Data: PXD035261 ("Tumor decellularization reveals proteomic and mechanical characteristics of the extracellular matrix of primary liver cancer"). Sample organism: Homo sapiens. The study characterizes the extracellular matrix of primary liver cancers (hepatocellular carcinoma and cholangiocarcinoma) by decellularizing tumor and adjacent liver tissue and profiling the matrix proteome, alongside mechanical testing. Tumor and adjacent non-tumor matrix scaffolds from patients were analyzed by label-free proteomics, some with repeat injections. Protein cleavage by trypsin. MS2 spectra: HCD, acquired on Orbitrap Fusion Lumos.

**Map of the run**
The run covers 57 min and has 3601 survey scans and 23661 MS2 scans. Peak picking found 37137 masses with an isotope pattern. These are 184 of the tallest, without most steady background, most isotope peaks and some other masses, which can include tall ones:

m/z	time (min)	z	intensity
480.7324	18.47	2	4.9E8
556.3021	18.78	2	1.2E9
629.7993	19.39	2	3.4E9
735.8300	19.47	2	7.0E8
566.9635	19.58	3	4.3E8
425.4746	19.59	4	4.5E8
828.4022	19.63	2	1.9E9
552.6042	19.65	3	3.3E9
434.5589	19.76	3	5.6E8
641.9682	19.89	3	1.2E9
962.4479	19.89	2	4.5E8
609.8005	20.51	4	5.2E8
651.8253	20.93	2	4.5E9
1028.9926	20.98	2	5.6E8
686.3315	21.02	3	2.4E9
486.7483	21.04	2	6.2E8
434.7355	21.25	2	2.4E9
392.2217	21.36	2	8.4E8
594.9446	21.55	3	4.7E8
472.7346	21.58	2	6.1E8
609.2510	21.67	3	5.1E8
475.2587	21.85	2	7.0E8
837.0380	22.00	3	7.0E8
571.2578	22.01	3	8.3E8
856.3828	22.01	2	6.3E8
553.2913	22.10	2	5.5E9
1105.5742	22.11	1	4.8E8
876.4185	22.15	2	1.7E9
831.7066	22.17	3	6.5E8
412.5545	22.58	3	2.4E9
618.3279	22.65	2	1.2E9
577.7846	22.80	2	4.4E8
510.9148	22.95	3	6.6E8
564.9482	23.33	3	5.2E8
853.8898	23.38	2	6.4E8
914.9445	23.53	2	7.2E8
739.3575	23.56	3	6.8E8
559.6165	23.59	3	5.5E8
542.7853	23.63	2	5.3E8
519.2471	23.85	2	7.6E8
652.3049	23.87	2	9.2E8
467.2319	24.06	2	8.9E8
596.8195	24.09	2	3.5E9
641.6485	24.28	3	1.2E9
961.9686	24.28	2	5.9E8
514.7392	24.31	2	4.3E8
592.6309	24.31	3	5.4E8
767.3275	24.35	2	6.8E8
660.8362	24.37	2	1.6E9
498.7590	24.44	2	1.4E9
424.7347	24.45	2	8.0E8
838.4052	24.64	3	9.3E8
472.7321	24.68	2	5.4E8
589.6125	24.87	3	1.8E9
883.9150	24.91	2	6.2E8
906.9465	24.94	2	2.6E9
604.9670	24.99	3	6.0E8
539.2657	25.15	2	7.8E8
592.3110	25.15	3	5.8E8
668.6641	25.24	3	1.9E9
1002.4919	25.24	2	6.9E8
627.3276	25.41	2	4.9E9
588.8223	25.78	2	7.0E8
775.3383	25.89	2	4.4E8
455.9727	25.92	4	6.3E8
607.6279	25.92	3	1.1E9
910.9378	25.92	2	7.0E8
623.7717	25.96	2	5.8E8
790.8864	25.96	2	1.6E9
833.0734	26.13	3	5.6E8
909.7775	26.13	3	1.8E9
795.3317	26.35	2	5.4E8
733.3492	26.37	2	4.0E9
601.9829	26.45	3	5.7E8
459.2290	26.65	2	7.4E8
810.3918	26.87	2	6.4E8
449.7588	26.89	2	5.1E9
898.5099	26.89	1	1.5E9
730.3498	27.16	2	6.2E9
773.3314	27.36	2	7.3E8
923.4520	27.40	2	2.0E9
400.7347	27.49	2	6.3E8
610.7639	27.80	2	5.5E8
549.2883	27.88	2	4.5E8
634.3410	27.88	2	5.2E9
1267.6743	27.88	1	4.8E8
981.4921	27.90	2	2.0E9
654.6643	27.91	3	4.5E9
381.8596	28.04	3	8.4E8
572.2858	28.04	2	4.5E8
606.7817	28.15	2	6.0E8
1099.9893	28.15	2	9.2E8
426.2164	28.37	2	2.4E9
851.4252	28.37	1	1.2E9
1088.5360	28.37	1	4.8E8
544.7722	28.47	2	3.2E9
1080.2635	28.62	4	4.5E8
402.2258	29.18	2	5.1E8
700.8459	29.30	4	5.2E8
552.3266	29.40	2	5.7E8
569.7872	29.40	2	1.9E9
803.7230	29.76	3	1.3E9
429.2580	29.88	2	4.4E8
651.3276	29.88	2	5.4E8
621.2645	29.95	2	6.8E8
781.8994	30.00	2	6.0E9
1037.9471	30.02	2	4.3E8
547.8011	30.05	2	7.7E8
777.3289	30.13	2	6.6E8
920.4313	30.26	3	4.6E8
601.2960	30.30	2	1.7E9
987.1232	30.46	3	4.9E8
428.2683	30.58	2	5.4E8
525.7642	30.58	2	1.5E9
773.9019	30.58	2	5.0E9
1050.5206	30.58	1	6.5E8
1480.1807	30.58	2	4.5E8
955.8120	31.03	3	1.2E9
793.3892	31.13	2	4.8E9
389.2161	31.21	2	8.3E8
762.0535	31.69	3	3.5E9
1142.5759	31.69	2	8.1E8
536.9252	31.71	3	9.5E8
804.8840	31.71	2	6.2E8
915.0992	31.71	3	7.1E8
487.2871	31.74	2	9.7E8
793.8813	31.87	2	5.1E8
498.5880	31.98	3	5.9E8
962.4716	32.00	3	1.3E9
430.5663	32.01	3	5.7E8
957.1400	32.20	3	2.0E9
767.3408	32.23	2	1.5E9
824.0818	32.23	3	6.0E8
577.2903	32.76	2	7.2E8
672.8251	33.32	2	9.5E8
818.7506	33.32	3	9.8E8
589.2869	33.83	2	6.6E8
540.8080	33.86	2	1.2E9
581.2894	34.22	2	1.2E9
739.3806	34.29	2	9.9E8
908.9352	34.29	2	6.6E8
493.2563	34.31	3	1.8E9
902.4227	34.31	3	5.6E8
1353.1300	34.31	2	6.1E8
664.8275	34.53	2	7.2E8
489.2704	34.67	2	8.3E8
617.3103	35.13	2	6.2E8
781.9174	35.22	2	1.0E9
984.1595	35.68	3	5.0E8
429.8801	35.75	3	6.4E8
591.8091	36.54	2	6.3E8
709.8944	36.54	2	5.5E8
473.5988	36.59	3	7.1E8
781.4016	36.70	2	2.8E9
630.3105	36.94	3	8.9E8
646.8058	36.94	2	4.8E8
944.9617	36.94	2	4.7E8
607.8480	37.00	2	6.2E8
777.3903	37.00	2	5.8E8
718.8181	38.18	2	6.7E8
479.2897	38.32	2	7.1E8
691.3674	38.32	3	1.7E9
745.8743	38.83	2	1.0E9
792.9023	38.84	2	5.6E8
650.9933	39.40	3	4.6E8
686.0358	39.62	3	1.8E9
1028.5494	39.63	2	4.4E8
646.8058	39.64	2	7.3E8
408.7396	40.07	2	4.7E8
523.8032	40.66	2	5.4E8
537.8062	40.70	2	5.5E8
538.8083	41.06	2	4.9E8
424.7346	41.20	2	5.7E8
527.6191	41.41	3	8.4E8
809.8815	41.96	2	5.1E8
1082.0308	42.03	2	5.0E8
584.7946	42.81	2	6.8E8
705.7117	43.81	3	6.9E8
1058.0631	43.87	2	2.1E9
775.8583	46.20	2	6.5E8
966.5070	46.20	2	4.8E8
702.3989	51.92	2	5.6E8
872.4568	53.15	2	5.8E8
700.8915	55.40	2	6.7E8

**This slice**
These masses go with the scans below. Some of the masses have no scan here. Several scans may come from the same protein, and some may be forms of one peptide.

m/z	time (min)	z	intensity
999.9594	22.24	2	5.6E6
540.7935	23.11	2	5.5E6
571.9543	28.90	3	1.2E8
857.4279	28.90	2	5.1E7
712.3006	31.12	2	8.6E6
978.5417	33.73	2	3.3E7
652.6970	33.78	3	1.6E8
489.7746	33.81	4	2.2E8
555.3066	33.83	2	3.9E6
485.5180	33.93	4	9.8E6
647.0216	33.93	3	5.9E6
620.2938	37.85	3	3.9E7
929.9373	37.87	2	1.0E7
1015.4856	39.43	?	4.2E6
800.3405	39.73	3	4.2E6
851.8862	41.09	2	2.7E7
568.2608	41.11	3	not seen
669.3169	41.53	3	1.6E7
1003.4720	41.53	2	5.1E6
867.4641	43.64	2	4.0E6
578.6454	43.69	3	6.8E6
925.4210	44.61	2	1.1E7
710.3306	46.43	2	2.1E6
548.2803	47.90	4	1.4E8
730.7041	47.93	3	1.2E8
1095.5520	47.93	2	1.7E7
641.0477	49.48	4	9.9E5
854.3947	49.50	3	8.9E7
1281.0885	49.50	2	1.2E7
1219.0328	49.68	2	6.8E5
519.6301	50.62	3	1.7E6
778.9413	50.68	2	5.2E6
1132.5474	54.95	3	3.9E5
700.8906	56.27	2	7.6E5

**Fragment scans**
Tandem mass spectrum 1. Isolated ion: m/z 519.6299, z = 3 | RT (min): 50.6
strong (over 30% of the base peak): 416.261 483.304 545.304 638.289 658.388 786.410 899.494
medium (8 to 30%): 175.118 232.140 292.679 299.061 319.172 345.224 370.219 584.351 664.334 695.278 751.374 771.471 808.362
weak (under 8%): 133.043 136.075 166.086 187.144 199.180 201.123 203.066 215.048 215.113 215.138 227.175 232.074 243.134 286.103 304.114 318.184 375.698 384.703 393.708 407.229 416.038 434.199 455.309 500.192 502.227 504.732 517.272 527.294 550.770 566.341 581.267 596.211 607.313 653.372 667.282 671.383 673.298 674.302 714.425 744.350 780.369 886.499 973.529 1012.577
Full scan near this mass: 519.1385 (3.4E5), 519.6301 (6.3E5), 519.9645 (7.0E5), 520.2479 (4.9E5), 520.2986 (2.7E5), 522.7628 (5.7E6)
Annotated peaks: 175.118 -> y1, 232.140 -> y2, 345.224 -> y3, 416.261 -> y4, 545.304 -> y5, 658.388 -> y6, 771.471 -> y7, 886.499 -> y8, 973.529 -> y9, 370.219 -> b4, 483.304 -> b5, 584.351 -> b6, 292.679 -> b6 2+, 671.383 -> b7, 786.410 -> b8, 393.708 -> b8 2+, 899.494 -> b9, 1012.577 -> b10, 215.113 -> y2-NH3, 527.294 -> y5-H2O, 566.341 -> b6-H2O, 653.372 -> b7-H2O, 384.703 -> b8-H2O 2+, 455.309 -> a5, 187.144 -> int IT-CO, 199.180 -> int IL-CO, 203.066 -> int SD, 215.138 -> int IT, 227.175 -> int IL, 243.134 -> int LE, 286.103 -> int TSD-H2O, 304.114 -> int TSD
Best match: RAAAITSDILEALGR [near certain]

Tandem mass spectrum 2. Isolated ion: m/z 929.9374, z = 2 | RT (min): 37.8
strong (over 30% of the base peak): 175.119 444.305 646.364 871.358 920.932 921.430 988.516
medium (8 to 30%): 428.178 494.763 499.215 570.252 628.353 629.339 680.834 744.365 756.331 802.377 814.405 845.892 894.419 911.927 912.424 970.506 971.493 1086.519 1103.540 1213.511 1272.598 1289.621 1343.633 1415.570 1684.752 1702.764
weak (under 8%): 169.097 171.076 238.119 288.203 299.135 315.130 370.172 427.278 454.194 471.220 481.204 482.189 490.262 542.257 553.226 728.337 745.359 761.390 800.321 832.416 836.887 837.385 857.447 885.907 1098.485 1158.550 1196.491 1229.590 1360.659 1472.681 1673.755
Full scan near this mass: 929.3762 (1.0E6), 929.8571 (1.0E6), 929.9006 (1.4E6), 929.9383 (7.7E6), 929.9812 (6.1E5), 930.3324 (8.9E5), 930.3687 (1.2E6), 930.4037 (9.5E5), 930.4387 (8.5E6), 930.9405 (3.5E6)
Annotated peaks: 175.119 -> y1, 444.305 -> y3, 646.364 -> y5, 761.390 -> y6, 988.516 -> y8, 494.763 -> y8 2+, 1103.540 -> y9, 1289.621 -> y10, 1360.659 -> y11, 680.834 -> y11 2+, 745.359 -> y12 2+, 802.377 -> y13 2+, 845.892 -> y14 2+, 894.419 -> y15 2+, 169.097 -> b2, 370.172 -> b4, 499.215 -> b5, 570.252 -> b6, 756.331 -> b7, 871.358 -> b8, 1098.485 -> b10, 1213.511 -> b11, 1415.570 -> b13, 1684.752 -> b15, 427.278 -> y3-NH3, 628.353 -> y5-H2O, 629.339 -> y5-NH3, 744.365 -> y6-NH3, 857.447 -> y7-NH3, 970.506 -> y8-H2O, 971.493 -> y8-NH3, 1086.519 -> y9-NH3, 1272.598 -> y10-NH3, 1343.633 -> y11-NH3, 1472.681 -> y12-NH3, 1673.755 -> y14-NH3, 836.887 -> y14-H2O 2+, 837.385 -> y14-NH3 2+, 885.907 -> y15-NH3 2+, 238.119 -> b3-H2O, 481.204 -> b5-H2O, 482.189 -> b5-NH3, 553.226 -> b6-NH3, 1196.491 -> b11-NH3, 471.220 -> a5, 542.257 -> a6, 728.337 -> a7, 920.932 -> prec-H2O 2+, 921.430 -> prec-NH3 2+, 299.135 -> int PSN, 315.130 -> int NEA, 428.178 -> int PSNE
Best match: APSNEAWDNLDSDIRR [near certain]

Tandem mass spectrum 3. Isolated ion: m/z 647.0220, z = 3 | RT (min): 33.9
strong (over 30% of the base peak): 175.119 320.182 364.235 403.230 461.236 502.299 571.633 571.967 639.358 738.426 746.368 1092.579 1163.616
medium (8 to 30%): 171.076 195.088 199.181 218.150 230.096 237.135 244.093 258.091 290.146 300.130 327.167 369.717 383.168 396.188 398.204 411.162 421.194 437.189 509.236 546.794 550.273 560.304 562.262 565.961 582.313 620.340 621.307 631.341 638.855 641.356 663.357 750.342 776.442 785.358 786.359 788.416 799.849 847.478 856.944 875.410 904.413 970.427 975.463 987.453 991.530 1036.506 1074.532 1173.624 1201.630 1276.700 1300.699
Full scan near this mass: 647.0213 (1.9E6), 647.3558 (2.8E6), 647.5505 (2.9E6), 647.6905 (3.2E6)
Annotated peaks: 175.119 -> y1, 290.146 -> y2, 403.230 -> y3, 502.299 -> y4, 639.358 -> y5, 320.182 -> y5 2+, 738.426 -> y6, 369.717 -> y6 2+, 991.530 -> y9, 1092.579 -> y10, 546.794 -> y10 2+, 1163.616 -> y11, 582.313 -> y11 2+, 1276.700 -> y12, 638.855 -> y12 2+, 788.416 -> y15 2+, 856.944 -> y16 2+, 571.633 -> y16 3+, 364.235 -> b3, 663.357 -> b6, 776.442 -> b7, 847.478 -> b8, 1201.630 -> b12, 1300.699 -> b13, 199.181 -> a2, 195.088 -> int HG, 237.135 -> int VH, 300.130 -> int GNQ, 437.189 -> int HGNQ, 571.967 -> y16 3+ iso1
Best match: IIHGNQIATN(-17.03)GVVHVIDR [likely]

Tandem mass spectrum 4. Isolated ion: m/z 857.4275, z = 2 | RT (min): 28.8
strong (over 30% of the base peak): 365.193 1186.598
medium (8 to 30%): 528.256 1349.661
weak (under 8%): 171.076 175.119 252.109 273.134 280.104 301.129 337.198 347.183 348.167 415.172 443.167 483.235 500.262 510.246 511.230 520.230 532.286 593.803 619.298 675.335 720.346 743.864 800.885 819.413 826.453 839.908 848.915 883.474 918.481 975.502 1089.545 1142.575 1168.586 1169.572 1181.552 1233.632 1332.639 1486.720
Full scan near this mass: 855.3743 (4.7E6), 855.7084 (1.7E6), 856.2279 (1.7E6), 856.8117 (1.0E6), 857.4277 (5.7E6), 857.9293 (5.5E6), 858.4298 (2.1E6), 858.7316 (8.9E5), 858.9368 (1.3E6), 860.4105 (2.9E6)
Annotated peaks: 175.119 -> y1, 520.230 -> y4, 619.298 -> y5, 720.346 -> y6, 819.413 -> y7, 918.481 -> y8, 975.502 -> y9, 1089.545 -> y10, 1186.598 -> y11, 593.803 -> y11 2+, 1349.661 -> y12, 675.335 -> y12 2+, 1486.720 -> y13, 743.864 -> y13 2+, 800.885 -> y14 2+, 365.193 -> b3, 528.256 -> b4, 1168.586 -> y11-H2O, 1169.572 -> y11-NH3, 1332.639 -> y12-NH3, 347.183 -> b3-H2O, 348.167 -> b3-NH3, 510.246 -> b4-H2O, 511.230 -> b4-NH3, 337.198 -> a3, 500.262 -> a4, 848.915 -> prec-NH3 2+, 252.109 -> int NH, 273.134 -> int HY-CO, 301.129 -> int HY, 415.172 -> int NHY
Best match: INHYPNGVVTVNC(+57.02)AR [near certain]

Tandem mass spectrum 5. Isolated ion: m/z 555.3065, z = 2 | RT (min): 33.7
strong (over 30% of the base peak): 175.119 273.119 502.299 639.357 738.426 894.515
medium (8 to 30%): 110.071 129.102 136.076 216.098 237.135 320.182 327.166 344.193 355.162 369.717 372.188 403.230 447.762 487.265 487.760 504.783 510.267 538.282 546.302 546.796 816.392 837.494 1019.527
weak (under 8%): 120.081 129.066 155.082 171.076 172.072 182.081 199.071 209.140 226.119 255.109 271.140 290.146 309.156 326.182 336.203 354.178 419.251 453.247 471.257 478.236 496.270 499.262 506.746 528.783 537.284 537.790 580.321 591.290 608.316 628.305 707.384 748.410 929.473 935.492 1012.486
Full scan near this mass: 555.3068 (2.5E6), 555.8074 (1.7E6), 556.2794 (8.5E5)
Annotated peaks: 175.119 -> y1, 290.146 -> y2, 403.230 -> y3, 502.299 -> y4, 639.357 -> y5, 320.182 -> y5 2+, 738.426 -> y6, 369.717 -> y6 2+, 837.494 -> y7, 419.251 -> y7 2+, 894.515 -> y8, 447.762 -> y8 2+, 504.783 -> y9 2+, 216.098 -> b2, 273.119 -> b3, 372.188 -> b4, 471.257 -> b5, 608.316 -> b6, 707.384 -> b7, 935.492 -> b9, 496.270 -> y9-NH3 2+, 199.071 -> b2-NH3, 255.109 -> b3-H2O, 354.178 -> b4-H2O, 355.162 -> b4-NH3, 453.247 -> b5-H2O, 591.290 -> b6-NH3, 344.193 -> a4, 580.321 -> a6, 546.302 -> prec-H2O 2+, 546.796 -> prec-NH3 2+, 172.072 -> int NG, 209.140 -> int VH-CO, 237.135 -> int VH, 271.140 -> int NGV, 336.203 -> int VVH, 110.071 -> immonium H
Best match: TNGVVHVIDR [near certain]

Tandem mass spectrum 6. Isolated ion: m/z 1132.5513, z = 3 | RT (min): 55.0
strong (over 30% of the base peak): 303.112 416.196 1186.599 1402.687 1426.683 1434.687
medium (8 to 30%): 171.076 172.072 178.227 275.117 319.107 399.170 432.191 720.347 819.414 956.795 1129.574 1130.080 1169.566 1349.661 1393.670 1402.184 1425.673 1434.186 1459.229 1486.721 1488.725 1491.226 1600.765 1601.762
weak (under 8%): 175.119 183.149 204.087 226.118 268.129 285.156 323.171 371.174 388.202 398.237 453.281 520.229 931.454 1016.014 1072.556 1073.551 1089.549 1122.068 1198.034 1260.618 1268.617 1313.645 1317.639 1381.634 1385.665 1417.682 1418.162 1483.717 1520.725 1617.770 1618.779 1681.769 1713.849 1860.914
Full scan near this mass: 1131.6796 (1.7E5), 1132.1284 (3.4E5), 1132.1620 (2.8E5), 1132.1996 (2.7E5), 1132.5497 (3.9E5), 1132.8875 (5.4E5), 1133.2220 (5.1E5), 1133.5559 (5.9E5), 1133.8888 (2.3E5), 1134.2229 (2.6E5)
Relative to scan 4, the neutral mass is about 1681.79 Da heavier. Shared peaks include scan 4's y1, y4, y6, y7, y10, y11, y12 and y13.
Annotated peaks: 175.119 -> y1, 520.229 -> y4, 720.347 -> y6, 819.414 -> y7, 1089.549 -> y10, 1186.599 -> y11, 1349.661 -> y12, 1486.721 -> y13, 1600.765 -> y14, 1713.849 -> y15, 1860.914 -> y16, 1016.014 -> y18 2+, 1072.556 -> y19 2+, 1129.574 -> y20 2+, 1268.617 -> y22 2+, 1385.665 -> y24 2+, 1434.186 -> y25 2+, 172.072 -> b2, 303.112 -> b3, 416.196 -> b4, 1169.566 -> y11-NH3, 1402.184 -> y25-CH4SO 2+, 1425.673 -> y25-NH3 2+, 399.170 -> b4-NH3, 275.117 -> a3, 388.202 -> a4, 285.156 -> int NLG, 398.237 -> int NLGL, 432.191 -> int YPNG, 1130.080 -> y20 2+ iso1, 1402.687 -> y25-CH4SO 2+ iso1, 1434.687 -> y25 2+ iso1, 1601.762 -> y14 iso1
Best match: NGMIIPSM(+15.99)YN(+0.98)NLGLFINHYPNGVVTVNC(+57.02)AR [likely]; alternatively NGMIIPSM(+15.99)YNN(+0.98)LGLFINHYPNGVVTVNC(+57.02)AR [long shot]; alternatively NGMIIP(+15.99)SMYN(+0.98)NLGLFINHYPNGVVTVNC(+57.02)AR [long shot]

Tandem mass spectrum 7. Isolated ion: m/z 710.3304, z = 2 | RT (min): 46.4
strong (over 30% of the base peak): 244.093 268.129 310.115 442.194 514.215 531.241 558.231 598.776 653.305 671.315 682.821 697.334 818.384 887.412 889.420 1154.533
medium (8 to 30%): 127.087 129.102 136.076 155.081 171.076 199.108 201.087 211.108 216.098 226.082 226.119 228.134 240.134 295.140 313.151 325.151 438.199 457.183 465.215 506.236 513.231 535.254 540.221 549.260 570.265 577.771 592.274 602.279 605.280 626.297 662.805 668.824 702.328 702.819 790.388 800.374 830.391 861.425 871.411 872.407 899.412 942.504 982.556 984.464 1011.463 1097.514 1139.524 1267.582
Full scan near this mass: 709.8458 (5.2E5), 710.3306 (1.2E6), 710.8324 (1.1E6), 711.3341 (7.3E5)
Annotated peaks: 531.241 -> y5, 602.279 -> y6, 310.115 -> b3, 457.183 -> b4, 558.231 -> b5, 671.315 -> b6, 818.384 -> b7, 889.420 -> b8, 201.087 -> y2-H2O, 513.231 -> y5-H2O, 514.215 -> y5-NH3, 540.221 -> b5-H2O, 653.305 -> b6-H2O, 800.374 -> b7-H2O, 871.411 -> b8-H2O, 535.254 -> b10-H2O 2+, 790.388 -> a7, 861.425 -> a8, 295.140 -> int PTN-H2O, 313.151 -> int PTN, 442.194 -> int PTNE, 872.407 -> b8-H2O iso1
Best match: DGHFTLFAPTNEA [near certain]

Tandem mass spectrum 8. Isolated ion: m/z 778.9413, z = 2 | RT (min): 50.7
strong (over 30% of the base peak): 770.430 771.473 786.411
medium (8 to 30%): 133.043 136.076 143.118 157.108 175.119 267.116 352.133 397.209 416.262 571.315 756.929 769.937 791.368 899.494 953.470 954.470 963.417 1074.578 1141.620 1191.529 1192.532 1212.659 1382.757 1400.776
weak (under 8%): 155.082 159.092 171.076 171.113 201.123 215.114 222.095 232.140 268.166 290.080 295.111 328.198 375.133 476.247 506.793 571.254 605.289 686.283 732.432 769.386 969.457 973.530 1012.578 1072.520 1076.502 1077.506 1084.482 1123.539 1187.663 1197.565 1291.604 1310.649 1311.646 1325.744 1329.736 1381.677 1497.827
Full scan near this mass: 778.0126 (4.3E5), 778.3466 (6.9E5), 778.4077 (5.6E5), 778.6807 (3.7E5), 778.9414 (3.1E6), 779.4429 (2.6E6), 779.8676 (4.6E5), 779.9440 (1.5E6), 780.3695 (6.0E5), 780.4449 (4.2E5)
The same neutral mass as scan 1, in a different charge state and at about the same time. The peaks in common include scan 1's b8, b9, b10, y1, y2, y4, y7 and y9.
Annotated peaks: 175.119 -> y1, 232.140 -> y2, 416.262 -> y4, 771.473 -> y7, 973.530 -> y9, 1074.578 -> y10, 1187.663 -> y11, 1329.736 -> y13, 1400.776 -> y14, 786.411 -> b8, 899.494 -> b9, 1012.578 -> b10, 506.793 -> b10 2+, 1141.620 -> b11, 571.315 -> b11 2+, 1212.659 -> b12, 1325.744 -> b13, 1382.757 -> b14, 157.108 -> y1-H2O, 215.114 -> y2-NH3, 328.198 -> y3-NH3, 769.386 -> b8-NH3, 769.937 -> prec-H2O 2+, 770.430 -> prec-NH3 2+, 143.118 -> int LG-CO, 171.113 -> int LG
Best match: RAAAITSDILEALGR [near certain]

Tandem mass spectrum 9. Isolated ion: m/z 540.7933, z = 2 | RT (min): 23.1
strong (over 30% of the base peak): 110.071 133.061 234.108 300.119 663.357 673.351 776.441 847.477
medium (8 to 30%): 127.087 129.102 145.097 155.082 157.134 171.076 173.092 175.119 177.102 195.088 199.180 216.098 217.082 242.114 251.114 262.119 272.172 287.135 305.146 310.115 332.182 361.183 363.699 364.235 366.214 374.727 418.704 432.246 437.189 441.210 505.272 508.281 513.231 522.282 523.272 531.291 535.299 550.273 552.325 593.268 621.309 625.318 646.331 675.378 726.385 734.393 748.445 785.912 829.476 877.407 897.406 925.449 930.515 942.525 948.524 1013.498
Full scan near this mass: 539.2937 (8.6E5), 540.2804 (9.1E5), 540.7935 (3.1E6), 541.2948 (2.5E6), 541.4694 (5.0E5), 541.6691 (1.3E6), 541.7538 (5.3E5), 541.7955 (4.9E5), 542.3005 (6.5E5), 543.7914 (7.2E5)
Annotated peaks: 133.061 -> y1, 234.108 -> y2, 305.146 -> y3, 364.235 -> b3, 535.299 -> b5, 663.357 -> b6, 332.182 -> b6 2+, 776.441 -> b7, 847.477 -> b8, 948.524 -> b9, 216.098 -> y2-H2O, 217.082 -> y2-NH3, 287.135 -> y3-H2O, 418.704 -> y8-H2O 2+, 646.331 -> b6-NH3, 930.515 -> b9-H2O, 199.180 -> a2, 748.445 -> a7, 145.097 -> int AT-CO, 155.082 -> int AT-H2O, 173.092 -> int AT, 195.088 -> int HG, 437.189 -> int HGNQ, 110.071 -> immonium H
Best match: IIHGNQIATN [near certain]

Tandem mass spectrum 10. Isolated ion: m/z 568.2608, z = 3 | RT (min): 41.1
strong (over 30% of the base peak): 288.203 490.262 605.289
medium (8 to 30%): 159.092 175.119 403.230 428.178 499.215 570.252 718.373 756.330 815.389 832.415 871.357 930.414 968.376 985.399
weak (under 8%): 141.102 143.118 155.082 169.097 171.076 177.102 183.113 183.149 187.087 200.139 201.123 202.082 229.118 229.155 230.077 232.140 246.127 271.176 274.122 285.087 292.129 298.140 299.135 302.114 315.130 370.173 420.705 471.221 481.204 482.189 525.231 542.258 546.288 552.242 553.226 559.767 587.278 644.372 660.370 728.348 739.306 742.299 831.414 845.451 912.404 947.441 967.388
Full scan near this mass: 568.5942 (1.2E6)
Compared with scan 2, the neutral mass is about 156.10 Da lighter. Shared peaks include scan 2's b2, b4, b5, b6, b7, b8 and y1. Shifted by that mass: that scan's y3 to 288.203 (y2 here), y5 to 490.262 (y4 here), y6 to 605.289 (y5 here), y8 to 832.415 (y7 here), y9 to 947.441 (y8 here).
Annotated peaks: 175.119 -> y1, 288.203 -> y2, 403.230 -> y3, 490.262 -> y4, 605.289 -> y5, 718.373 -> y6, 832.415 -> y7, 947.441 -> y8, 169.097 -> b2, 370.173 -> b4, 499.215 -> b5, 570.252 -> b6, 756.330 -> b7, 871.357 -> b8, 985.399 -> b9, 271.176 -> y2-NH3, 587.278 -> y5-H2O, 815.389 -> y7-NH3, 930.414 -> y8-NH3, 481.204 -> b5-H2O, 482.189 -> b5-NH3, 552.242 -> b6-H2O, 553.226 -> b6-NH3, 739.306 -> b7-NH3, 967.388 -> b9-H2O, 968.376 -> b9-NH3, 141.102 -> a2, 471.221 -> a5, 542.258 -> a6, 201.123 -> int LD-CO, 202.082 -> int SN, 229.118 -> int LD, 230.077 -> int DN, 299.135 -> int PSN, 302.114 -> int WD, 315.130 -> int NEA, 428.178 -> int PSNE, 159.092 -> immonium W
Best match: APSNEAWDNLDSDIR [near certain]

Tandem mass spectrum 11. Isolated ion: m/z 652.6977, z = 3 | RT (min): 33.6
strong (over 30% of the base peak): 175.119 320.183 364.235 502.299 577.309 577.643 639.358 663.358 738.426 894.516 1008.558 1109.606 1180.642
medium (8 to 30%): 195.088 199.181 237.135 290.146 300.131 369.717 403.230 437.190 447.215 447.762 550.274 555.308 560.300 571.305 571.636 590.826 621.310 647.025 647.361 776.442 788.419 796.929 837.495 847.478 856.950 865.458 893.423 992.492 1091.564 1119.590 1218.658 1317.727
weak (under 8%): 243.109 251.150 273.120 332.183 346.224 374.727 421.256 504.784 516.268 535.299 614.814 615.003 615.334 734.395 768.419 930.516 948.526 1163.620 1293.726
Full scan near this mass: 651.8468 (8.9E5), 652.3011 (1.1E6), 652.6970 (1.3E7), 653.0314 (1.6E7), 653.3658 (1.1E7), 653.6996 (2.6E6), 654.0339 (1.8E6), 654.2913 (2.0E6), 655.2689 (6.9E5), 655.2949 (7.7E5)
Against scan 5, the neutral mass is about 846.47 Da heavier. Recurring here: scan 5's y5, y5 2+, y6, y6 2+, y7, y8, y8 2+ and y9 2+. Shifted by that mass: scan 5's b3 to 1119.590 (b11 here), b4 to 1218.658 (b12 here), b5 to 1317.727 (b13 here).
Annotated peaks: 175.119 -> y1, 290.146 -> y2, 403.230 -> y3, 502.299 -> y4, 639.358 -> y5, 320.183 -> y5 2+, 738.426 -> y6, 369.717 -> y6 2+, 837.495 -> y7, 894.516 -> y8, 447.762 -> y8 2+, 1008.558 -> y9, 504.784 -> y9 2+, 1109.606 -> y10, 555.308 -> y10 2+, 1180.642 -> y11, 590.826 -> y11 2+, 1293.726 -> y12, 768.419 -> y14 2+, 796.929 -> y15 2+, 865.458 -> y16 2+, 577.309 -> y16 3+, 615.003 -> y17 3+, 364.235 -> b3, 421.256 -> b4, 535.299 -> b5, 663.358 -> b6, 332.183 -> b6 2+, 776.442 -> b7, 847.478 -> b8, 948.526 -> b9, 1119.590 -> b11, 560.300 -> b11 2+, 1218.658 -> b12, 1317.727 -> b13, 273.120 -> y2-NH3, 1163.620 -> y11-NH3, 788.419 -> y15-NH3 2+, 856.950 -> y16-NH3 2+, 346.224 -> b3-H2O, 930.516 -> b9-H2O, 199.181 -> a2, 647.025 -> prec-NH3 3+, 195.088 -> int HG, 237.135 -> int VH, 243.109 -> int NQ, 251.150 -> int IH, 300.131 -> int GNQ, 437.190 -> int HGNQ, 577.643 -> y16 3+ iso1, 615.334 -> y17 3+ iso1, 647.361 -> prec-NH3 3+ iso1
Best match: IIHGNQIATNGVVHVIDR [near certain]

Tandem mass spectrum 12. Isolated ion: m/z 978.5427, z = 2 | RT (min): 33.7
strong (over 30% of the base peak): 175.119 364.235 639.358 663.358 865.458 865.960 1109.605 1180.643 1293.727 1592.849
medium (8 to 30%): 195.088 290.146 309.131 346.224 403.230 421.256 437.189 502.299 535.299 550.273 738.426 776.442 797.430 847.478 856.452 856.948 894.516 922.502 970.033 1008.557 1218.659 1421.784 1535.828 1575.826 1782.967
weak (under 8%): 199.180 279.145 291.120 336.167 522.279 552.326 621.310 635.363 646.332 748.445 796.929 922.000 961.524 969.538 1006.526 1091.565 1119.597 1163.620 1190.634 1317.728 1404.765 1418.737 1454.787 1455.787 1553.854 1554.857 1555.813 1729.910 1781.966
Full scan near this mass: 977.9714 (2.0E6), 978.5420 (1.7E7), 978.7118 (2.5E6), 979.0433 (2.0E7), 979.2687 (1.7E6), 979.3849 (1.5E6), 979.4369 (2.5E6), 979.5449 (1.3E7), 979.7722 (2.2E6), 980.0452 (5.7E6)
The same neutral mass as scan 11, at another charge and at about the same time. The peaks in common include scan 11's y6, y8, y9, y10, y11, y12, y15 2+ and y16 2+.
Annotated peaks: 175.119 -> y1, 290.146 -> y2, 403.230 -> y3, 502.299 -> y4, 639.358 -> y5, 738.426 -> y6, 894.516 -> y8, 1008.557 -> y9, 1109.605 -> y10, 1180.643 -> y11, 1293.727 -> y12, 1421.784 -> y13, 1535.828 -> y14, 1592.849 -> y15, 796.929 -> y15 2+, 1729.910 -> y16, 865.458 -> y16 2+, 922.000 -> y17 2+, 364.235 -> b3, 421.256 -> b4, 535.299 -> b5, 663.358 -> b6, 776.442 -> b7, 847.478 -> b8, 1119.597 -> b11, 1218.659 -> b12, 1317.728 -> b13, 1454.787 -> b14, 1553.854 -> b15, 1781.966 -> b17, 1163.620 -> y11-NH3, 1404.765 -> y13-NH3, 1575.826 -> y15-NH3, 856.452 -> y16-H2O 2+, 856.948 -> y16-NH3 2+, 346.224 -> b3-H2O, 646.332 -> b6-NH3, 199.180 -> a2, 635.363 -> a6, 748.445 -> a7, 969.538 -> prec-H2O 2+, 970.033 -> prec-NH3 2+, 195.088 -> int HG, 309.131 -> int HGN, 437.189 -> int HGNQ, 797.430 -> y15 2+ iso1, 865.960 -> y16 2+ iso1, 922.502 -> y17 2+ iso1, 1455.787 -> b14 iso1, 1554.857 -> b15 iso1, 1782.967 -> b17 iso1
Best match: IIHGNQIATNGVVHVIDR [near certain]

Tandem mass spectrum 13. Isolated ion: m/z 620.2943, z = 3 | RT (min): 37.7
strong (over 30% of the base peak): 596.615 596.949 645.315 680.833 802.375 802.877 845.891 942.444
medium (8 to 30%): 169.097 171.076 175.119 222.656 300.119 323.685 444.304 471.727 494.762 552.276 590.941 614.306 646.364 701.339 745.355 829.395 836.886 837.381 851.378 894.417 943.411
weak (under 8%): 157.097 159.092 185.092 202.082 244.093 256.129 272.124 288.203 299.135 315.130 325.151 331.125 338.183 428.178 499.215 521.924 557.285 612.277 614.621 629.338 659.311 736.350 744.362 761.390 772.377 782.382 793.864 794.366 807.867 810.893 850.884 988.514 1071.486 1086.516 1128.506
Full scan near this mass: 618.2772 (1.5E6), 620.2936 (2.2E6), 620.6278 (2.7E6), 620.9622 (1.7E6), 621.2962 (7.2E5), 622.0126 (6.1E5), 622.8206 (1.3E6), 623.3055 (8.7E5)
The same neutral mass as scan 2, at another charge and at about the same time. Recurring here: scan 2's y6, y8, y8 2+, y11 2+, y12 2+, y13 2+, y14 2+ and y15 2+.
Annotated peaks: 175.119 -> y1, 444.304 -> y3, 222.656 -> y3 2+, 646.364 -> y5, 323.685 -> y5 2+, 761.390 -> y6, 988.514 -> y8, 494.762 -> y8 2+, 552.276 -> y9 2+, 645.315 -> y10 2+, 680.833 -> y11 2+, 745.355 -> y12 2+, 802.375 -> y13 2+, 845.891 -> y14 2+, 894.417 -> y15 2+, 596.615 -> y15 3+, 169.097 -> b2, 256.129 -> b3, 499.215 -> b5, 629.338 -> y5-NH3, 744.362 -> y6-NH3, 1086.516 -> y9-NH3, 736.350 -> y12-H2O 2+, 793.864 -> y13-NH3 2+, 836.886 -> y14-H2O 2+, 837.381 -> y14-NH3 2+, 614.621 -> prec-NH3 3+, 157.097 -> int PS-CO, 185.092 -> int PS, 202.082 -> int SN, 244.093 -> int NE, 299.135 -> int PSN, 315.130 -> int NEA, 331.125 -> int SNE, 428.178 -> int PSNE, 159.092 -> immonium W, 596.949 -> y15 3+ iso1, 794.366 -> y13-NH3 2+ iso1, 802.877 -> y13 2+ iso1
Best match: APSNEAWDNLDSDIRR [near certain]

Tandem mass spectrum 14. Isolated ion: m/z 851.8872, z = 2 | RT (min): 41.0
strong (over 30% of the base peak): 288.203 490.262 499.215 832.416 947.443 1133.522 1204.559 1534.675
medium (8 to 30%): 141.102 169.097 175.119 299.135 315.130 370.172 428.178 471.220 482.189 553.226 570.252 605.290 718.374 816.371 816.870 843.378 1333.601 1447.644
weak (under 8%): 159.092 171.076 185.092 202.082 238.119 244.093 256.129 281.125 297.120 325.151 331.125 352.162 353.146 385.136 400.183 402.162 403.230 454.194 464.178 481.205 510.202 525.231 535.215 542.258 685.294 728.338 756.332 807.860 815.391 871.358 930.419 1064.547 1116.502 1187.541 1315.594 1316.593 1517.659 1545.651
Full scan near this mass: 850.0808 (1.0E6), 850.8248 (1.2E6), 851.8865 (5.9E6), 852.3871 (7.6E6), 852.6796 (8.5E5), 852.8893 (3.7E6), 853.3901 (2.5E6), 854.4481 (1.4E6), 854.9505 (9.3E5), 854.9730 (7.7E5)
The same neutral mass as scan 10, at another charge and at about the same time. Recurring here: scan 10's y1, y2, y3, y4, y5, y6, y7 and y8.
Annotated peaks: 175.119 -> y1, 288.203 -> y2, 403.230 -> y3, 490.262 -> y4, 605.290 -> y5, 718.374 -> y6, 832.416 -> y7, 947.443 -> y8, 1133.522 -> y9, 1204.559 -> y10, 1333.601 -> y11, 1447.644 -> y12, 1534.675 -> y13, 816.371 -> y14 2+, 169.097 -> b2, 256.129 -> b3, 370.172 -> b4, 499.215 -> b5, 570.252 -> b6, 756.332 -> b7, 871.358 -> b8, 815.391 -> y7-NH3, 930.419 -> y8-NH3, 1116.502 -> y9-NH3, 1187.541 -> y10-NH3, 1315.594 -> y11-H2O, 1517.659 -> y13-NH3, 807.860 -> y14-NH3 2+, 238.119 -> b3-H2O, 352.162 -> b4-H2O, 353.146 -> b4-NH3, 481.205 -> b5-H2O, 482.189 -> b5-NH3, 553.226 -> b6-NH3, 141.102 -> a2, 471.220 -> a5, 542.258 -> a6, 728.338 -> a7, 843.378 -> prec-NH3 2+, 185.092 -> int PS, 202.082 -> int SN, 244.093 -> int NE, 281.125 -> int PSN-H2O, 297.120 -> int NEA-H2O, 299.135 -> int PSN, 315.130 -> int NEA, 331.125 -> int SNE, 402.162 -> int SNEA, 428.178 -> int PSNE, 685.294 -> int PSNEAW, 159.092 -> immonium W, 816.870 -> y14 2+ iso1, 1316.593 -> y11-H2O iso1
Best match: APSNEAWDNLDSDIR [near certain]

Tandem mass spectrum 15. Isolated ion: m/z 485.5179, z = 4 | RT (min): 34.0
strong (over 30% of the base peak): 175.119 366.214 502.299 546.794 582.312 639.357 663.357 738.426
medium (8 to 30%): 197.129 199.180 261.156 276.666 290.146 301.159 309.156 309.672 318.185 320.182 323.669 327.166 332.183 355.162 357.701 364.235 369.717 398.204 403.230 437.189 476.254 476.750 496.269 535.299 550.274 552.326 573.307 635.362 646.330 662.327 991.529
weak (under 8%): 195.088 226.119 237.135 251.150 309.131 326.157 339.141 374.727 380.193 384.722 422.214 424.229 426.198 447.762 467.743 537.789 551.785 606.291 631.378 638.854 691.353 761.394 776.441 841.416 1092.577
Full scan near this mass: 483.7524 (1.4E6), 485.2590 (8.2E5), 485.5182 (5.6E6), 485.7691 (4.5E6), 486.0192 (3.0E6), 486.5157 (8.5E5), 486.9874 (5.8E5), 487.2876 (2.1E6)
Relative to scan 12, the neutral mass is about 17.03 Da lighter. The peaks in common include scan 12's b6, b7, y1, y2, y3, y4, y5 and y6. Shifted by that mass: that scan's y9 to 991.529, y10 to 1092.577.
Annotated peaks: 175.119 -> y1, 290.146 -> y2, 403.230 -> y3, 502.299 -> y4, 639.357 -> y5, 320.182 -> y5 2+, 738.426 -> y6, 369.717 -> y6 2+, 447.762 -> y8 2+, 991.529 -> y9, 496.269 -> y9 2+, 1092.577 -> y10, 546.794 -> y10 2+, 582.312 -> y11 2+, 638.854 -> y12 2+, 364.235 -> b3, 535.299 -> b5, 663.357 -> b6, 332.183 -> b6 2+, 776.441 -> b7, 551.785 -> b11 2+, 537.789 -> y10-H2O 2+, 573.307 -> y11-H2O 2+, 646.330 -> b6-NH3, 323.669 -> b6-NH3 2+, 199.180 -> a2, 635.362 -> a6, 195.088 -> int HG, 237.135 -> int VH, 251.150 -> int IH, 309.131 -> int HGN, 355.162 -> int TN(-17.03)GV, 422.214 -> int IHGN, 437.189 -> int HGNQ
Best match: IIHGNQIATN(-17.03)GVVHVIDR [likely]

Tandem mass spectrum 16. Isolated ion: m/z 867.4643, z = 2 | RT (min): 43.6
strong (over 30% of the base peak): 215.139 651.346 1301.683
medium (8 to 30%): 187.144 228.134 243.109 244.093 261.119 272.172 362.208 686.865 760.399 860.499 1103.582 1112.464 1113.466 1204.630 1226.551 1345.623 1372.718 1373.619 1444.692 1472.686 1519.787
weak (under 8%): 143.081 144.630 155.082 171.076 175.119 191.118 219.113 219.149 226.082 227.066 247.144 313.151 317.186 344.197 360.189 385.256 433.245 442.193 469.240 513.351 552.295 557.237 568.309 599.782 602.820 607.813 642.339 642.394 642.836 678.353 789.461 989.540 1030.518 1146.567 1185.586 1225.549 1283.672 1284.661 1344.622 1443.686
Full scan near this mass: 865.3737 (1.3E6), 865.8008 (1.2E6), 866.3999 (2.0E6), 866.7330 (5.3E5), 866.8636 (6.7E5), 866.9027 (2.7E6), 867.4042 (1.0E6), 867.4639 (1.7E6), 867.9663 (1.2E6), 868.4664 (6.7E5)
Annotated peaks: 175.119 -> y1, 272.172 -> y2, 385.256 -> y3, 513.351 -> y4, 642.394 -> y5, 789.461 -> y6, 860.499 -> y7, 989.540 -> y8, 1103.582 -> y9, 552.295 -> y9 2+, 1204.630 -> y10, 602.820 -> y10 2+, 1301.683 -> y11, 651.346 -> y11 2+, 1372.718 -> y12, 686.865 -> y12 2+, 1519.787 -> y13, 760.399 -> y13 2+, 215.139 -> b2, 362.208 -> b3, 433.245 -> b4, 1283.672 -> y11-H2O, 1284.661 -> y11-NH3, 642.339 -> y11-H2O 2+, 642.836 -> y11-NH3 2+, 678.353 -> y12-NH3 2+, 344.197 -> b3-H2O, 187.144 -> a2, 191.118 -> int FA-CO, 219.113 -> int FA, 226.082 -> int NE-H2O, 244.093 -> int NE, 313.151 -> int PTN, 442.193 -> int PTNE
Best match: TLFAPTNEAFEKLPR [near certain]

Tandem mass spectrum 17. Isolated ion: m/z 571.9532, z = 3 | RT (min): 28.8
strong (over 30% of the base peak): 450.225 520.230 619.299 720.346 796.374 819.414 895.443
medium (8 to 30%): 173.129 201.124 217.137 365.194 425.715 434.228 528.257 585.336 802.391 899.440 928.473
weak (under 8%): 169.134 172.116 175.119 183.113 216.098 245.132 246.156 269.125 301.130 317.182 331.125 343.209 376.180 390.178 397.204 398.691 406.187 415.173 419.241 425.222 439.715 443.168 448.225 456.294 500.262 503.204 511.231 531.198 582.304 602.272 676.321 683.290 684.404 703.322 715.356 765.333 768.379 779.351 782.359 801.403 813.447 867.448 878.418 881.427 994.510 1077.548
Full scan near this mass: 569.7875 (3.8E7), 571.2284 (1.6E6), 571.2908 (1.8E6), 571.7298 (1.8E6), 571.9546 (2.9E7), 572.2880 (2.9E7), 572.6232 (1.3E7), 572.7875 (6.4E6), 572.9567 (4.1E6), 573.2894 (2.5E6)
Same neutral mass as scan 4, in a different charge state and at about the same time. Recurring here: that scan's b3, b4, y1, y4, y5, y6 and y7.
Annotated peaks: 175.119 -> y1, 246.156 -> y2, 406.187 -> y3, 520.230 -> y4, 619.299 -> y5, 720.346 -> y6, 819.414 -> y7, 365.194 -> b3, 528.257 -> b4, 796.374 -> b7, 398.691 -> b7 2+, 895.443 -> b8, 448.225 -> b8 2+, 994.510 -> b9, 503.204 -> y4-NH3, 602.272 -> y5-NH3, 703.322 -> y6-NH3, 801.403 -> y7-H2O, 802.391 -> y7-NH3, 511.231 -> b4-NH3, 779.351 -> b7-NH3, 390.178 -> b7-NH3 2+, 878.418 -> b8-NH3, 439.715 -> b8-NH3 2+, 1077.548 -> b10-H2O, 500.262 -> a4, 768.379 -> a7, 867.448 -> a8, 173.129 -> int VT-CO, 183.113 -> int VT-H2O, 201.124 -> int VT, 269.125 -> int PNG, 301.130 -> int HY, 415.173 -> int NHY
Best match: INHYPNGVVTVNC(+57.02)AR [near certain]

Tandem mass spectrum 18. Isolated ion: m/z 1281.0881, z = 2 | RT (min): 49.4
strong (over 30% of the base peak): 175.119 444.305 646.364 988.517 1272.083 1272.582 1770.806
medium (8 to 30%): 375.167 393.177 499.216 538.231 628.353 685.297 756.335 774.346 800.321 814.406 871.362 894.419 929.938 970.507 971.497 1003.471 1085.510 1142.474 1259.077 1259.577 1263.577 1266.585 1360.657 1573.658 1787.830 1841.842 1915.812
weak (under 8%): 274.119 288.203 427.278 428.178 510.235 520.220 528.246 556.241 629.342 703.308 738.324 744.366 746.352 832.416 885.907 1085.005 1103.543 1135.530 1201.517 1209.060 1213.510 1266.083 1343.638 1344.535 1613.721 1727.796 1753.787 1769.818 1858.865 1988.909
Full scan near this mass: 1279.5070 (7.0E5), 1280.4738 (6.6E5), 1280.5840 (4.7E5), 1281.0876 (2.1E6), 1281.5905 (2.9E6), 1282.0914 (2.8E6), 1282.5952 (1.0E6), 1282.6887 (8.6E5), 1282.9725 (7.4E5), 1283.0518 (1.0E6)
Relative to scan 13, this peptide measures about 702.30 Da heavier. Shared peaks include scan 13's y1, y3, y5, y8 and y15 2+. Moved by the same mass: scan 13's b5 to 1201.517 (b11 here).
Annotated peaks: 175.119 -> y1, 444.305 -> y3, 646.364 -> y5, 988.517 -> y8, 1103.543 -> y9, 1360.657 -> y11, 1787.830 -> y15, 894.419 -> y15 2+, 1858.865 -> y16, 929.938 -> y16 2+, 1003.471 -> y17 2+, 1085.005 -> y18 2+, 1135.530 -> y19 2+, 1209.060 -> y20 2+, 393.177 -> b4, 556.241 -> b5, 703.308 -> b6, 774.346 -> b7, 1201.517 -> b11, 1573.658 -> b14, 1915.812 -> b17, 427.278 -> y3-NH3, 628.353 -> y5-H2O, 629.342 -> y5-NH3, 744.366 -> y6-NH3, 970.507 -> y8-H2O, 971.497 -> y8-NH3, 1343.638 -> y11-NH3, 1769.818 -> y15-H2O, 1770.806 -> y15-NH3, 885.907 -> y15-NH3 2+, 1841.842 -> y16-NH3, 1988.909 -> y17-NH3, 274.119 -> b3-H2O, 375.167 -> b4-H2O, 538.231 -> b5-H2O, 685.297 -> b6-H2O, 756.335 -> b7-H2O, 528.246 -> a5, 746.352 -> a7, 1272.083 -> prec-H2O 2+, 1272.582 -> prec-NH3 2+, 428.178 -> int PSNE, 499.216 -> int SFTY, 1085.510 -> y18 2+ iso1
Best match: GSFTYFAPSNEAWDNLDSDIRR [near certain]

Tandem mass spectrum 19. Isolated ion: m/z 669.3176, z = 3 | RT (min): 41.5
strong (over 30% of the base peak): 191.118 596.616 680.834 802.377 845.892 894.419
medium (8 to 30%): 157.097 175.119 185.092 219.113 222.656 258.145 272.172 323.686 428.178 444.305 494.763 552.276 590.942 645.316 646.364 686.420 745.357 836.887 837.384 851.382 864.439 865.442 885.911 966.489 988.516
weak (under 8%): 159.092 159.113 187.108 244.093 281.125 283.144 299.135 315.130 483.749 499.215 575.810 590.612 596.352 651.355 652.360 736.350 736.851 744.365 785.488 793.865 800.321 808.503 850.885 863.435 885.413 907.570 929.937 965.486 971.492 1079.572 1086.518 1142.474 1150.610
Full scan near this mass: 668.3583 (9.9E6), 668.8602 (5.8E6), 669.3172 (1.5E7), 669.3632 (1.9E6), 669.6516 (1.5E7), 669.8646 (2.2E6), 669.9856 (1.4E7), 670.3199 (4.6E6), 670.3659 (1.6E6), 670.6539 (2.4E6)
Relative to scan 13, this peptide measures about 147.07 Da heavier. Shared peaks include scan 13's y9 2+, y10 2+, y11 2+, y12 2+, y13 2+, y14 2+, y15 2+ and y15 3+.
Annotated peaks: 175.119 -> y1, 444.305 -> y3, 222.656 -> y3 2+, 646.364 -> y5, 323.686 -> y5 2+, 988.516 -> y8, 494.763 -> y8 2+, 552.276 -> y9 2+, 645.316 -> y10 2+, 680.834 -> y11 2+, 745.357 -> y12 2+, 802.377 -> y13 2+, 845.892 -> y14 2+, 894.419 -> y15 2+, 596.616 -> y15 3+, 929.937 -> y16 2+, 219.113 -> b2, 744.365 -> y6-NH3, 971.492 -> y8-NH3, 1086.518 -> y9-NH3, 736.350 -> y12-H2O 2+, 793.865 -> y13-NH3 2+, 836.887 -> y14-H2O 2+, 837.384 -> y14-NH3 2+, 885.413 -> y15-H2O 2+, 885.911 -> y15-NH3 2+, 191.118 -> a2, 157.097 -> int PS-CO, 185.092 -> int PS, 244.093 -> int NE, 281.125 -> int PSN-H2O, 299.135 -> int PSN, 315.130 -> int NEA, 428.178 -> int PSNE, 499.215 -> int PSNEA, 159.092 -> immonium W, 736.851 -> y12-H2O 2+ iso1
Best match: FAPSNEAWDNLDSDIRR [near certain]

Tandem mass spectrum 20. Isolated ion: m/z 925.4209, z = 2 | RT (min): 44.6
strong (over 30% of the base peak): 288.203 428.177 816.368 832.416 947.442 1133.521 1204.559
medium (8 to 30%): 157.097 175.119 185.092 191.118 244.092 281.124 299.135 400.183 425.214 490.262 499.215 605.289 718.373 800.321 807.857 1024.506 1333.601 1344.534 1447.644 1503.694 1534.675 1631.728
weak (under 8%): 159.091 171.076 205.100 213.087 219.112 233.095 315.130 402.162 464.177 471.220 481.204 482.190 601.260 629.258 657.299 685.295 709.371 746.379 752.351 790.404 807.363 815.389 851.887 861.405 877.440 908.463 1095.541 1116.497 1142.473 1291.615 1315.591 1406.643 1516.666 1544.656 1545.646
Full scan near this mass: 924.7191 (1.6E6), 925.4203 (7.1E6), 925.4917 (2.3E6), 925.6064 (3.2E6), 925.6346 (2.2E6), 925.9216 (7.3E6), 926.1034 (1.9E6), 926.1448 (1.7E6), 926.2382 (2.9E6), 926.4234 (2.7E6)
Relative to scan 10, this peptide measures about 147.07 Da heavier. Shared peaks include that scan's y1, y2, y4, y5, y6, y7 and y8.
Annotated peaks: 175.119 -> y1, 288.203 -> y2, 490.262 -> y4, 605.289 -> y5, 718.373 -> y6, 832.416 -> y7, 947.442 -> y8, 1133.521 -> y9, 1204.559 -> y10, 1333.601 -> y11, 1447.644 -> y12, 1534.675 -> y13, 1631.728 -> y14, 816.368 -> y14 2+, 851.887 -> y15 2+, 219.112 -> b2, 815.389 -> y7-NH3, 1116.497 -> y9-NH3, 1315.591 -> y11-H2O, 1516.666 -> y13-H2O, 807.363 -> y14-H2O 2+, 807.857 -> y14-NH3 2+, 629.258 -> b6-NH3, 191.118 -> a2, 157.097 -> int PS-CO, 185.092 -> int PS, 244.092 -> int NE, 281.124 -> int PSN-H2O, 299.135 -> int PSN, 315.130 -> int NEA, 402.162 -> int SNEA, 428.177 -> int PSNE, 499.215 -> int PSNEA, 685.295 -> int PSNEAW, 159.091 -> immonium W
Best match: FAPSNEAWDNLDSDIR [near certain]

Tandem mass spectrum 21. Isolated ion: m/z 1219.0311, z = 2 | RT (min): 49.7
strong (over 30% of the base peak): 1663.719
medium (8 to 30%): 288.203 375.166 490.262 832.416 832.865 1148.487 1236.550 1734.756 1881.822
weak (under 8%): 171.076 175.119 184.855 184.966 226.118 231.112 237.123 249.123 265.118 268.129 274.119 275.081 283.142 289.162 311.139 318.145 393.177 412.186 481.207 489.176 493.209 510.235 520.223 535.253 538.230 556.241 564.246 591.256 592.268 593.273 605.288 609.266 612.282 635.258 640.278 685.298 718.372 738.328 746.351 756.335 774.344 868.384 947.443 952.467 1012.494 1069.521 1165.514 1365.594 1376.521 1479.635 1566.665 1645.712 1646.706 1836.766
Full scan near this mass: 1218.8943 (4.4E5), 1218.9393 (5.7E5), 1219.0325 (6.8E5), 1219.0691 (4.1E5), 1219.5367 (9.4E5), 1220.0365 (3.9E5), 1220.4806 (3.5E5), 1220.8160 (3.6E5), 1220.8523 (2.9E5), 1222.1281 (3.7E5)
Compared with scan 18, this peptide measures about 124.11 Da lighter. Recurring here: scan 18's b4, b5, b7 and y1. Shifted by that mass: that scan's y11 to 1236.550 (y10 here), y15 to 1663.719 (y14 here), y16 to 1734.756 (y15 here).
Annotated peaks: 175.119 -> y1, 288.203 -> y2, 490.262 -> y4, 605.288 -> y5, 718.372 -> y6, 832.416 -> y7, 947.443 -> y8, 1165.514 -> y9, 1236.550 -> y10, 1365.594 -> y11, 1479.635 -> y12, 1566.665 -> y13, 1663.719 -> y14, 1734.756 -> y15, 1881.822 -> y16, 393.177 -> b4, 556.241 -> b5, 774.344 -> b7, 1148.487 -> y9-NH3, 1645.712 -> y14-H2O, 1646.706 -> y14-NH3, 274.119 -> b3-H2O, 375.166 -> b4-H2O, 538.230 -> b5-H2O, 685.298 -> b6-H2O, 756.335 -> b7-H2O, 746.351 -> a7, 231.112 -> int FT-H2O, 237.123 -> int TY-CO, 249.123 -> int FT, 265.118 -> int TY, 283.142 -> int YF-CO, 311.139 -> int YF, 412.186 -> int FTY
Best match: GSFTYFAPSNEAW(+31.99)DNLDSDIR [very likely]

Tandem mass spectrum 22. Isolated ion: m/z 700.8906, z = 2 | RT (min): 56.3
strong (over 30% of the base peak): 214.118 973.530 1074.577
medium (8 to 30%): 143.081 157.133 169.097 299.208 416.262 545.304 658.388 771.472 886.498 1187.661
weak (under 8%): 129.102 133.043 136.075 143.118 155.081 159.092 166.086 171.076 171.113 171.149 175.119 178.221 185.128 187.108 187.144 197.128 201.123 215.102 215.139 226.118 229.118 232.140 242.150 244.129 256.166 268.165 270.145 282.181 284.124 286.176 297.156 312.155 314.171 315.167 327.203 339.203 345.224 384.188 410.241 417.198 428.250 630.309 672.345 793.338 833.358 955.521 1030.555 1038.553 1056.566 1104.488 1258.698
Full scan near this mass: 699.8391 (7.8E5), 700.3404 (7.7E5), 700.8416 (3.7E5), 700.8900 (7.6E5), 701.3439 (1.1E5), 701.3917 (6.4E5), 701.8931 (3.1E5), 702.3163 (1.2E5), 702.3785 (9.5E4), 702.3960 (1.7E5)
Against scan 1, the neutral mass is about 156.10 Da lighter. The peaks in common include that scan's y2, y3, y4, y5, y6, y7, y8 and y9. Shifted by that mass: that scan's b4 to 214.118 (b3 here), b5 to 327.203 (b4 here), b6 to 428.250 (b5 here), b8 to 630.309 (b7 here).
Annotated peaks: 175.119 -> y1, 232.140 -> y2, 345.224 -> y3, 416.262 -> y4, 545.304 -> y5, 658.388 -> y6, 771.472 -> y7, 886.498 -> y8, 973.530 -> y9, 1074.577 -> y10, 1187.661 -> y11, 1258.698 -> y12, 143.081 -> b2, 214.118 -> b3, 327.203 -> b4, 428.250 -> b5, 630.309 -> b7, 1056.566 -> b11, 955.521 -> y9-H2O, 410.241 -> b5-H2O, 1038.553 -> b11-H2O, 299.208 -> a4, 143.118 -> int LG-CO, 157.133 -> int AI-CO, 171.113 -> int LG, 185.128 -> int AI, 187.144 -> int IT-CO, 197.128 -> int IT-H2O, 201.123 -> int DI-CO, 215.139 -> int IT, 229.118 -> int DI, 242.150 -> int ALG, 256.166 -> int AAI, 268.165 -> int AIT-H2O, 286.176 -> int AIT, 314.171 -> int LEA, 417.198 -> int ITSD
Best match: AAAITSDILEALGR [near certain]

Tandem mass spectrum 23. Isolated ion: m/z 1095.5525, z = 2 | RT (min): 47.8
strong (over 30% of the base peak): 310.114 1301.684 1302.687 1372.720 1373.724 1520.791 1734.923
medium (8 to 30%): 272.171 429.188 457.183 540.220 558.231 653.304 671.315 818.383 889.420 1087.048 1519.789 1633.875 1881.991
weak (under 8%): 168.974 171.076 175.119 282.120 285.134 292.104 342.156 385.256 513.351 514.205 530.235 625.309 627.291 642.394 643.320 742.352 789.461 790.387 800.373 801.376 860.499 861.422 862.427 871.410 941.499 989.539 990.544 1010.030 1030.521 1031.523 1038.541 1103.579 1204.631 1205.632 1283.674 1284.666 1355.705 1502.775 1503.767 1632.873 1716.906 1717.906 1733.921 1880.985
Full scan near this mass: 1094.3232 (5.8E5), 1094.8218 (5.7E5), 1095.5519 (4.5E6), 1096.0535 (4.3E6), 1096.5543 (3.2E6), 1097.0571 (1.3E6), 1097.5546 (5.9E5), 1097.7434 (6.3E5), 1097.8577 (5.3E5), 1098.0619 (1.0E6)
Against scan 16, this peptide measures about 456.18 Da heavier. Shared peaks include that scan's y6, y7, y8, y9, y10, y11, y12 and y13. Shifted by that mass: scan 16's b2 to 671.315 (b6 here), b3 to 818.383 (b7 here), b4 to 889.420 (b8 here).
Annotated peaks: 175.119 -> y1, 272.171 -> y2, 385.256 -> y3, 513.351 -> y4, 642.394 -> y5, 789.461 -> y6, 860.499 -> y7, 989.539 -> y8, 1103.579 -> y9, 1204.631 -> y10, 1301.684 -> y11, 1372.720 -> y12, 1519.789 -> y13, 1632.873 -> y14, 1733.921 -> y15, 1880.985 -> y16, 310.114 -> b3, 457.183 -> b4, 558.231 -> b5, 671.315 -> b6, 818.383 -> b7, 889.420 -> b8, 1283.674 -> y11-H2O, 1284.666 -> y11-NH3, 1355.705 -> y12-NH3, 1502.775 -> y13-NH3, 1716.906 -> y15-NH3, 292.104 -> b3-H2O, 540.220 -> b5-H2O, 653.304 -> b6-H2O, 800.373 -> b7-H2O, 871.410 -> b8-H2O, 282.120 -> a3, 429.188 -> a4, 530.235 -> a5, 643.320 -> a6, 790.387 -> a7, 861.422 -> a8, 1087.048 -> prec-NH3 2+, 285.134 -> int HF, 342.156 -> int GHF, 801.376 -> b7-H2O iso1, 862.427 -> a8 iso1, 990.544 -> y8 iso1, 1205.632 -> y10 iso1, 1503.767 -> y13-NH3 iso1, 1717.906 -> y15-NH3 iso1
Best match: DGHFTLFAPTNEAFEKLPR [near certain]

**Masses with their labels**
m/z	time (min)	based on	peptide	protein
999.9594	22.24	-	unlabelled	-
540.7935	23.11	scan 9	IIHGNQIATN	POSTN
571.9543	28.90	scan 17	INHYPNGVVTVNC(+57.02)AR	POSTN
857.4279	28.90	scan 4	INHYPNGVVTVNC(+57.02)AR	POSTN
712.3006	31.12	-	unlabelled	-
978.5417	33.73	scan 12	IIHGNQIATNGVVHVIDR	POSTN
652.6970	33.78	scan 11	IIHGNQIATNGVVHVIDR	POSTN
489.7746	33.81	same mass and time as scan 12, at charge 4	IIHGNQIATNGVVHVIDR	POSTN
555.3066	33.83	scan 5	TNGVVHVIDR	POSTN
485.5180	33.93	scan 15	IIHGNQIATN(-17.03)GVVHVIDR (uncertain)	POSTN, if the peptide is right
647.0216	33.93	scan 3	IIHGNQIATN(-17.03)GVVHVIDR (uncertain)	POSTN, if the peptide is right
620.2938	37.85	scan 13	APSNEAWDNLDSDIRR	POSTN
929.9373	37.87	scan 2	APSNEAWDNLDSDIRR	POSTN
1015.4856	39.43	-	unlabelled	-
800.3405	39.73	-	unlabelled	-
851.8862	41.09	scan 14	APSNEAWDNLDSDIR	POSTN
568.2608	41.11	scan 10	APSNEAWDNLDSDIR	POSTN
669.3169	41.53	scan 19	FAPSNEAWDNLDSDIRR	POSTN
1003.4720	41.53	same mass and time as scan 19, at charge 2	FAPSNEAWDNLDSDIRR	POSTN
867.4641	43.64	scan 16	TLFAPTNEAFEKLPR	POSTN
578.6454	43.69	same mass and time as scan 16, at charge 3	TLFAPTNEAFEKLPR	POSTN
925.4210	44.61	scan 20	FAPSNEAWDNLDSDIR	POSTN
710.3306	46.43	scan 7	DGHFTLFAPTNEA	POSTN
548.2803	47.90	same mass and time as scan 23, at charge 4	DGHFTLFAPTNEAFEKLPR	POSTN
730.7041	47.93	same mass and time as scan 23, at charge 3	DGHFTLFAPTNEAFEKLPR	POSTN
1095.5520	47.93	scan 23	DGHFTLFAPTNEAFEKLPR	POSTN
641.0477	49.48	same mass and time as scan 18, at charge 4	GSFTYFAPSNEAWDNLDSDIRR	POSTN
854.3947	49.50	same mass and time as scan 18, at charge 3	GSFTYFAPSNEAWDNLDSDIRR	POSTN
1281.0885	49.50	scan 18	GSFTYFAPSNEAWDNLDSDIRR	POSTN
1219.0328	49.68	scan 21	GSFTYFAPSNEAW(+31.99)DNLDSDIR	POSTN
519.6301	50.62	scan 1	RAAAITSDILEALGR	POSTN
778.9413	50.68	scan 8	RAAAITSDILEALGR	POSTN
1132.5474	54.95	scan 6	NGMIIPSM(+15.99)YN(+0.98)NLGLFINHYPNGVVTVNC(+57.02)AR (site uncertain)	POSTN
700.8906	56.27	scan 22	AAAITSDILEALGR	POSTN

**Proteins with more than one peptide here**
- Scans 1, 2, 4, 5, 6, 7, 8, 9, 10, 11, 12, 13, 14, 16, 17, 18, 19, 20, 21, 22 and 23: 16 peptides of Periostin (POSTN, Q15063). These scans cover residues 130-151, 181-228 and 251-284 of its 836 residues. Scans 3 and 15 may belong here too.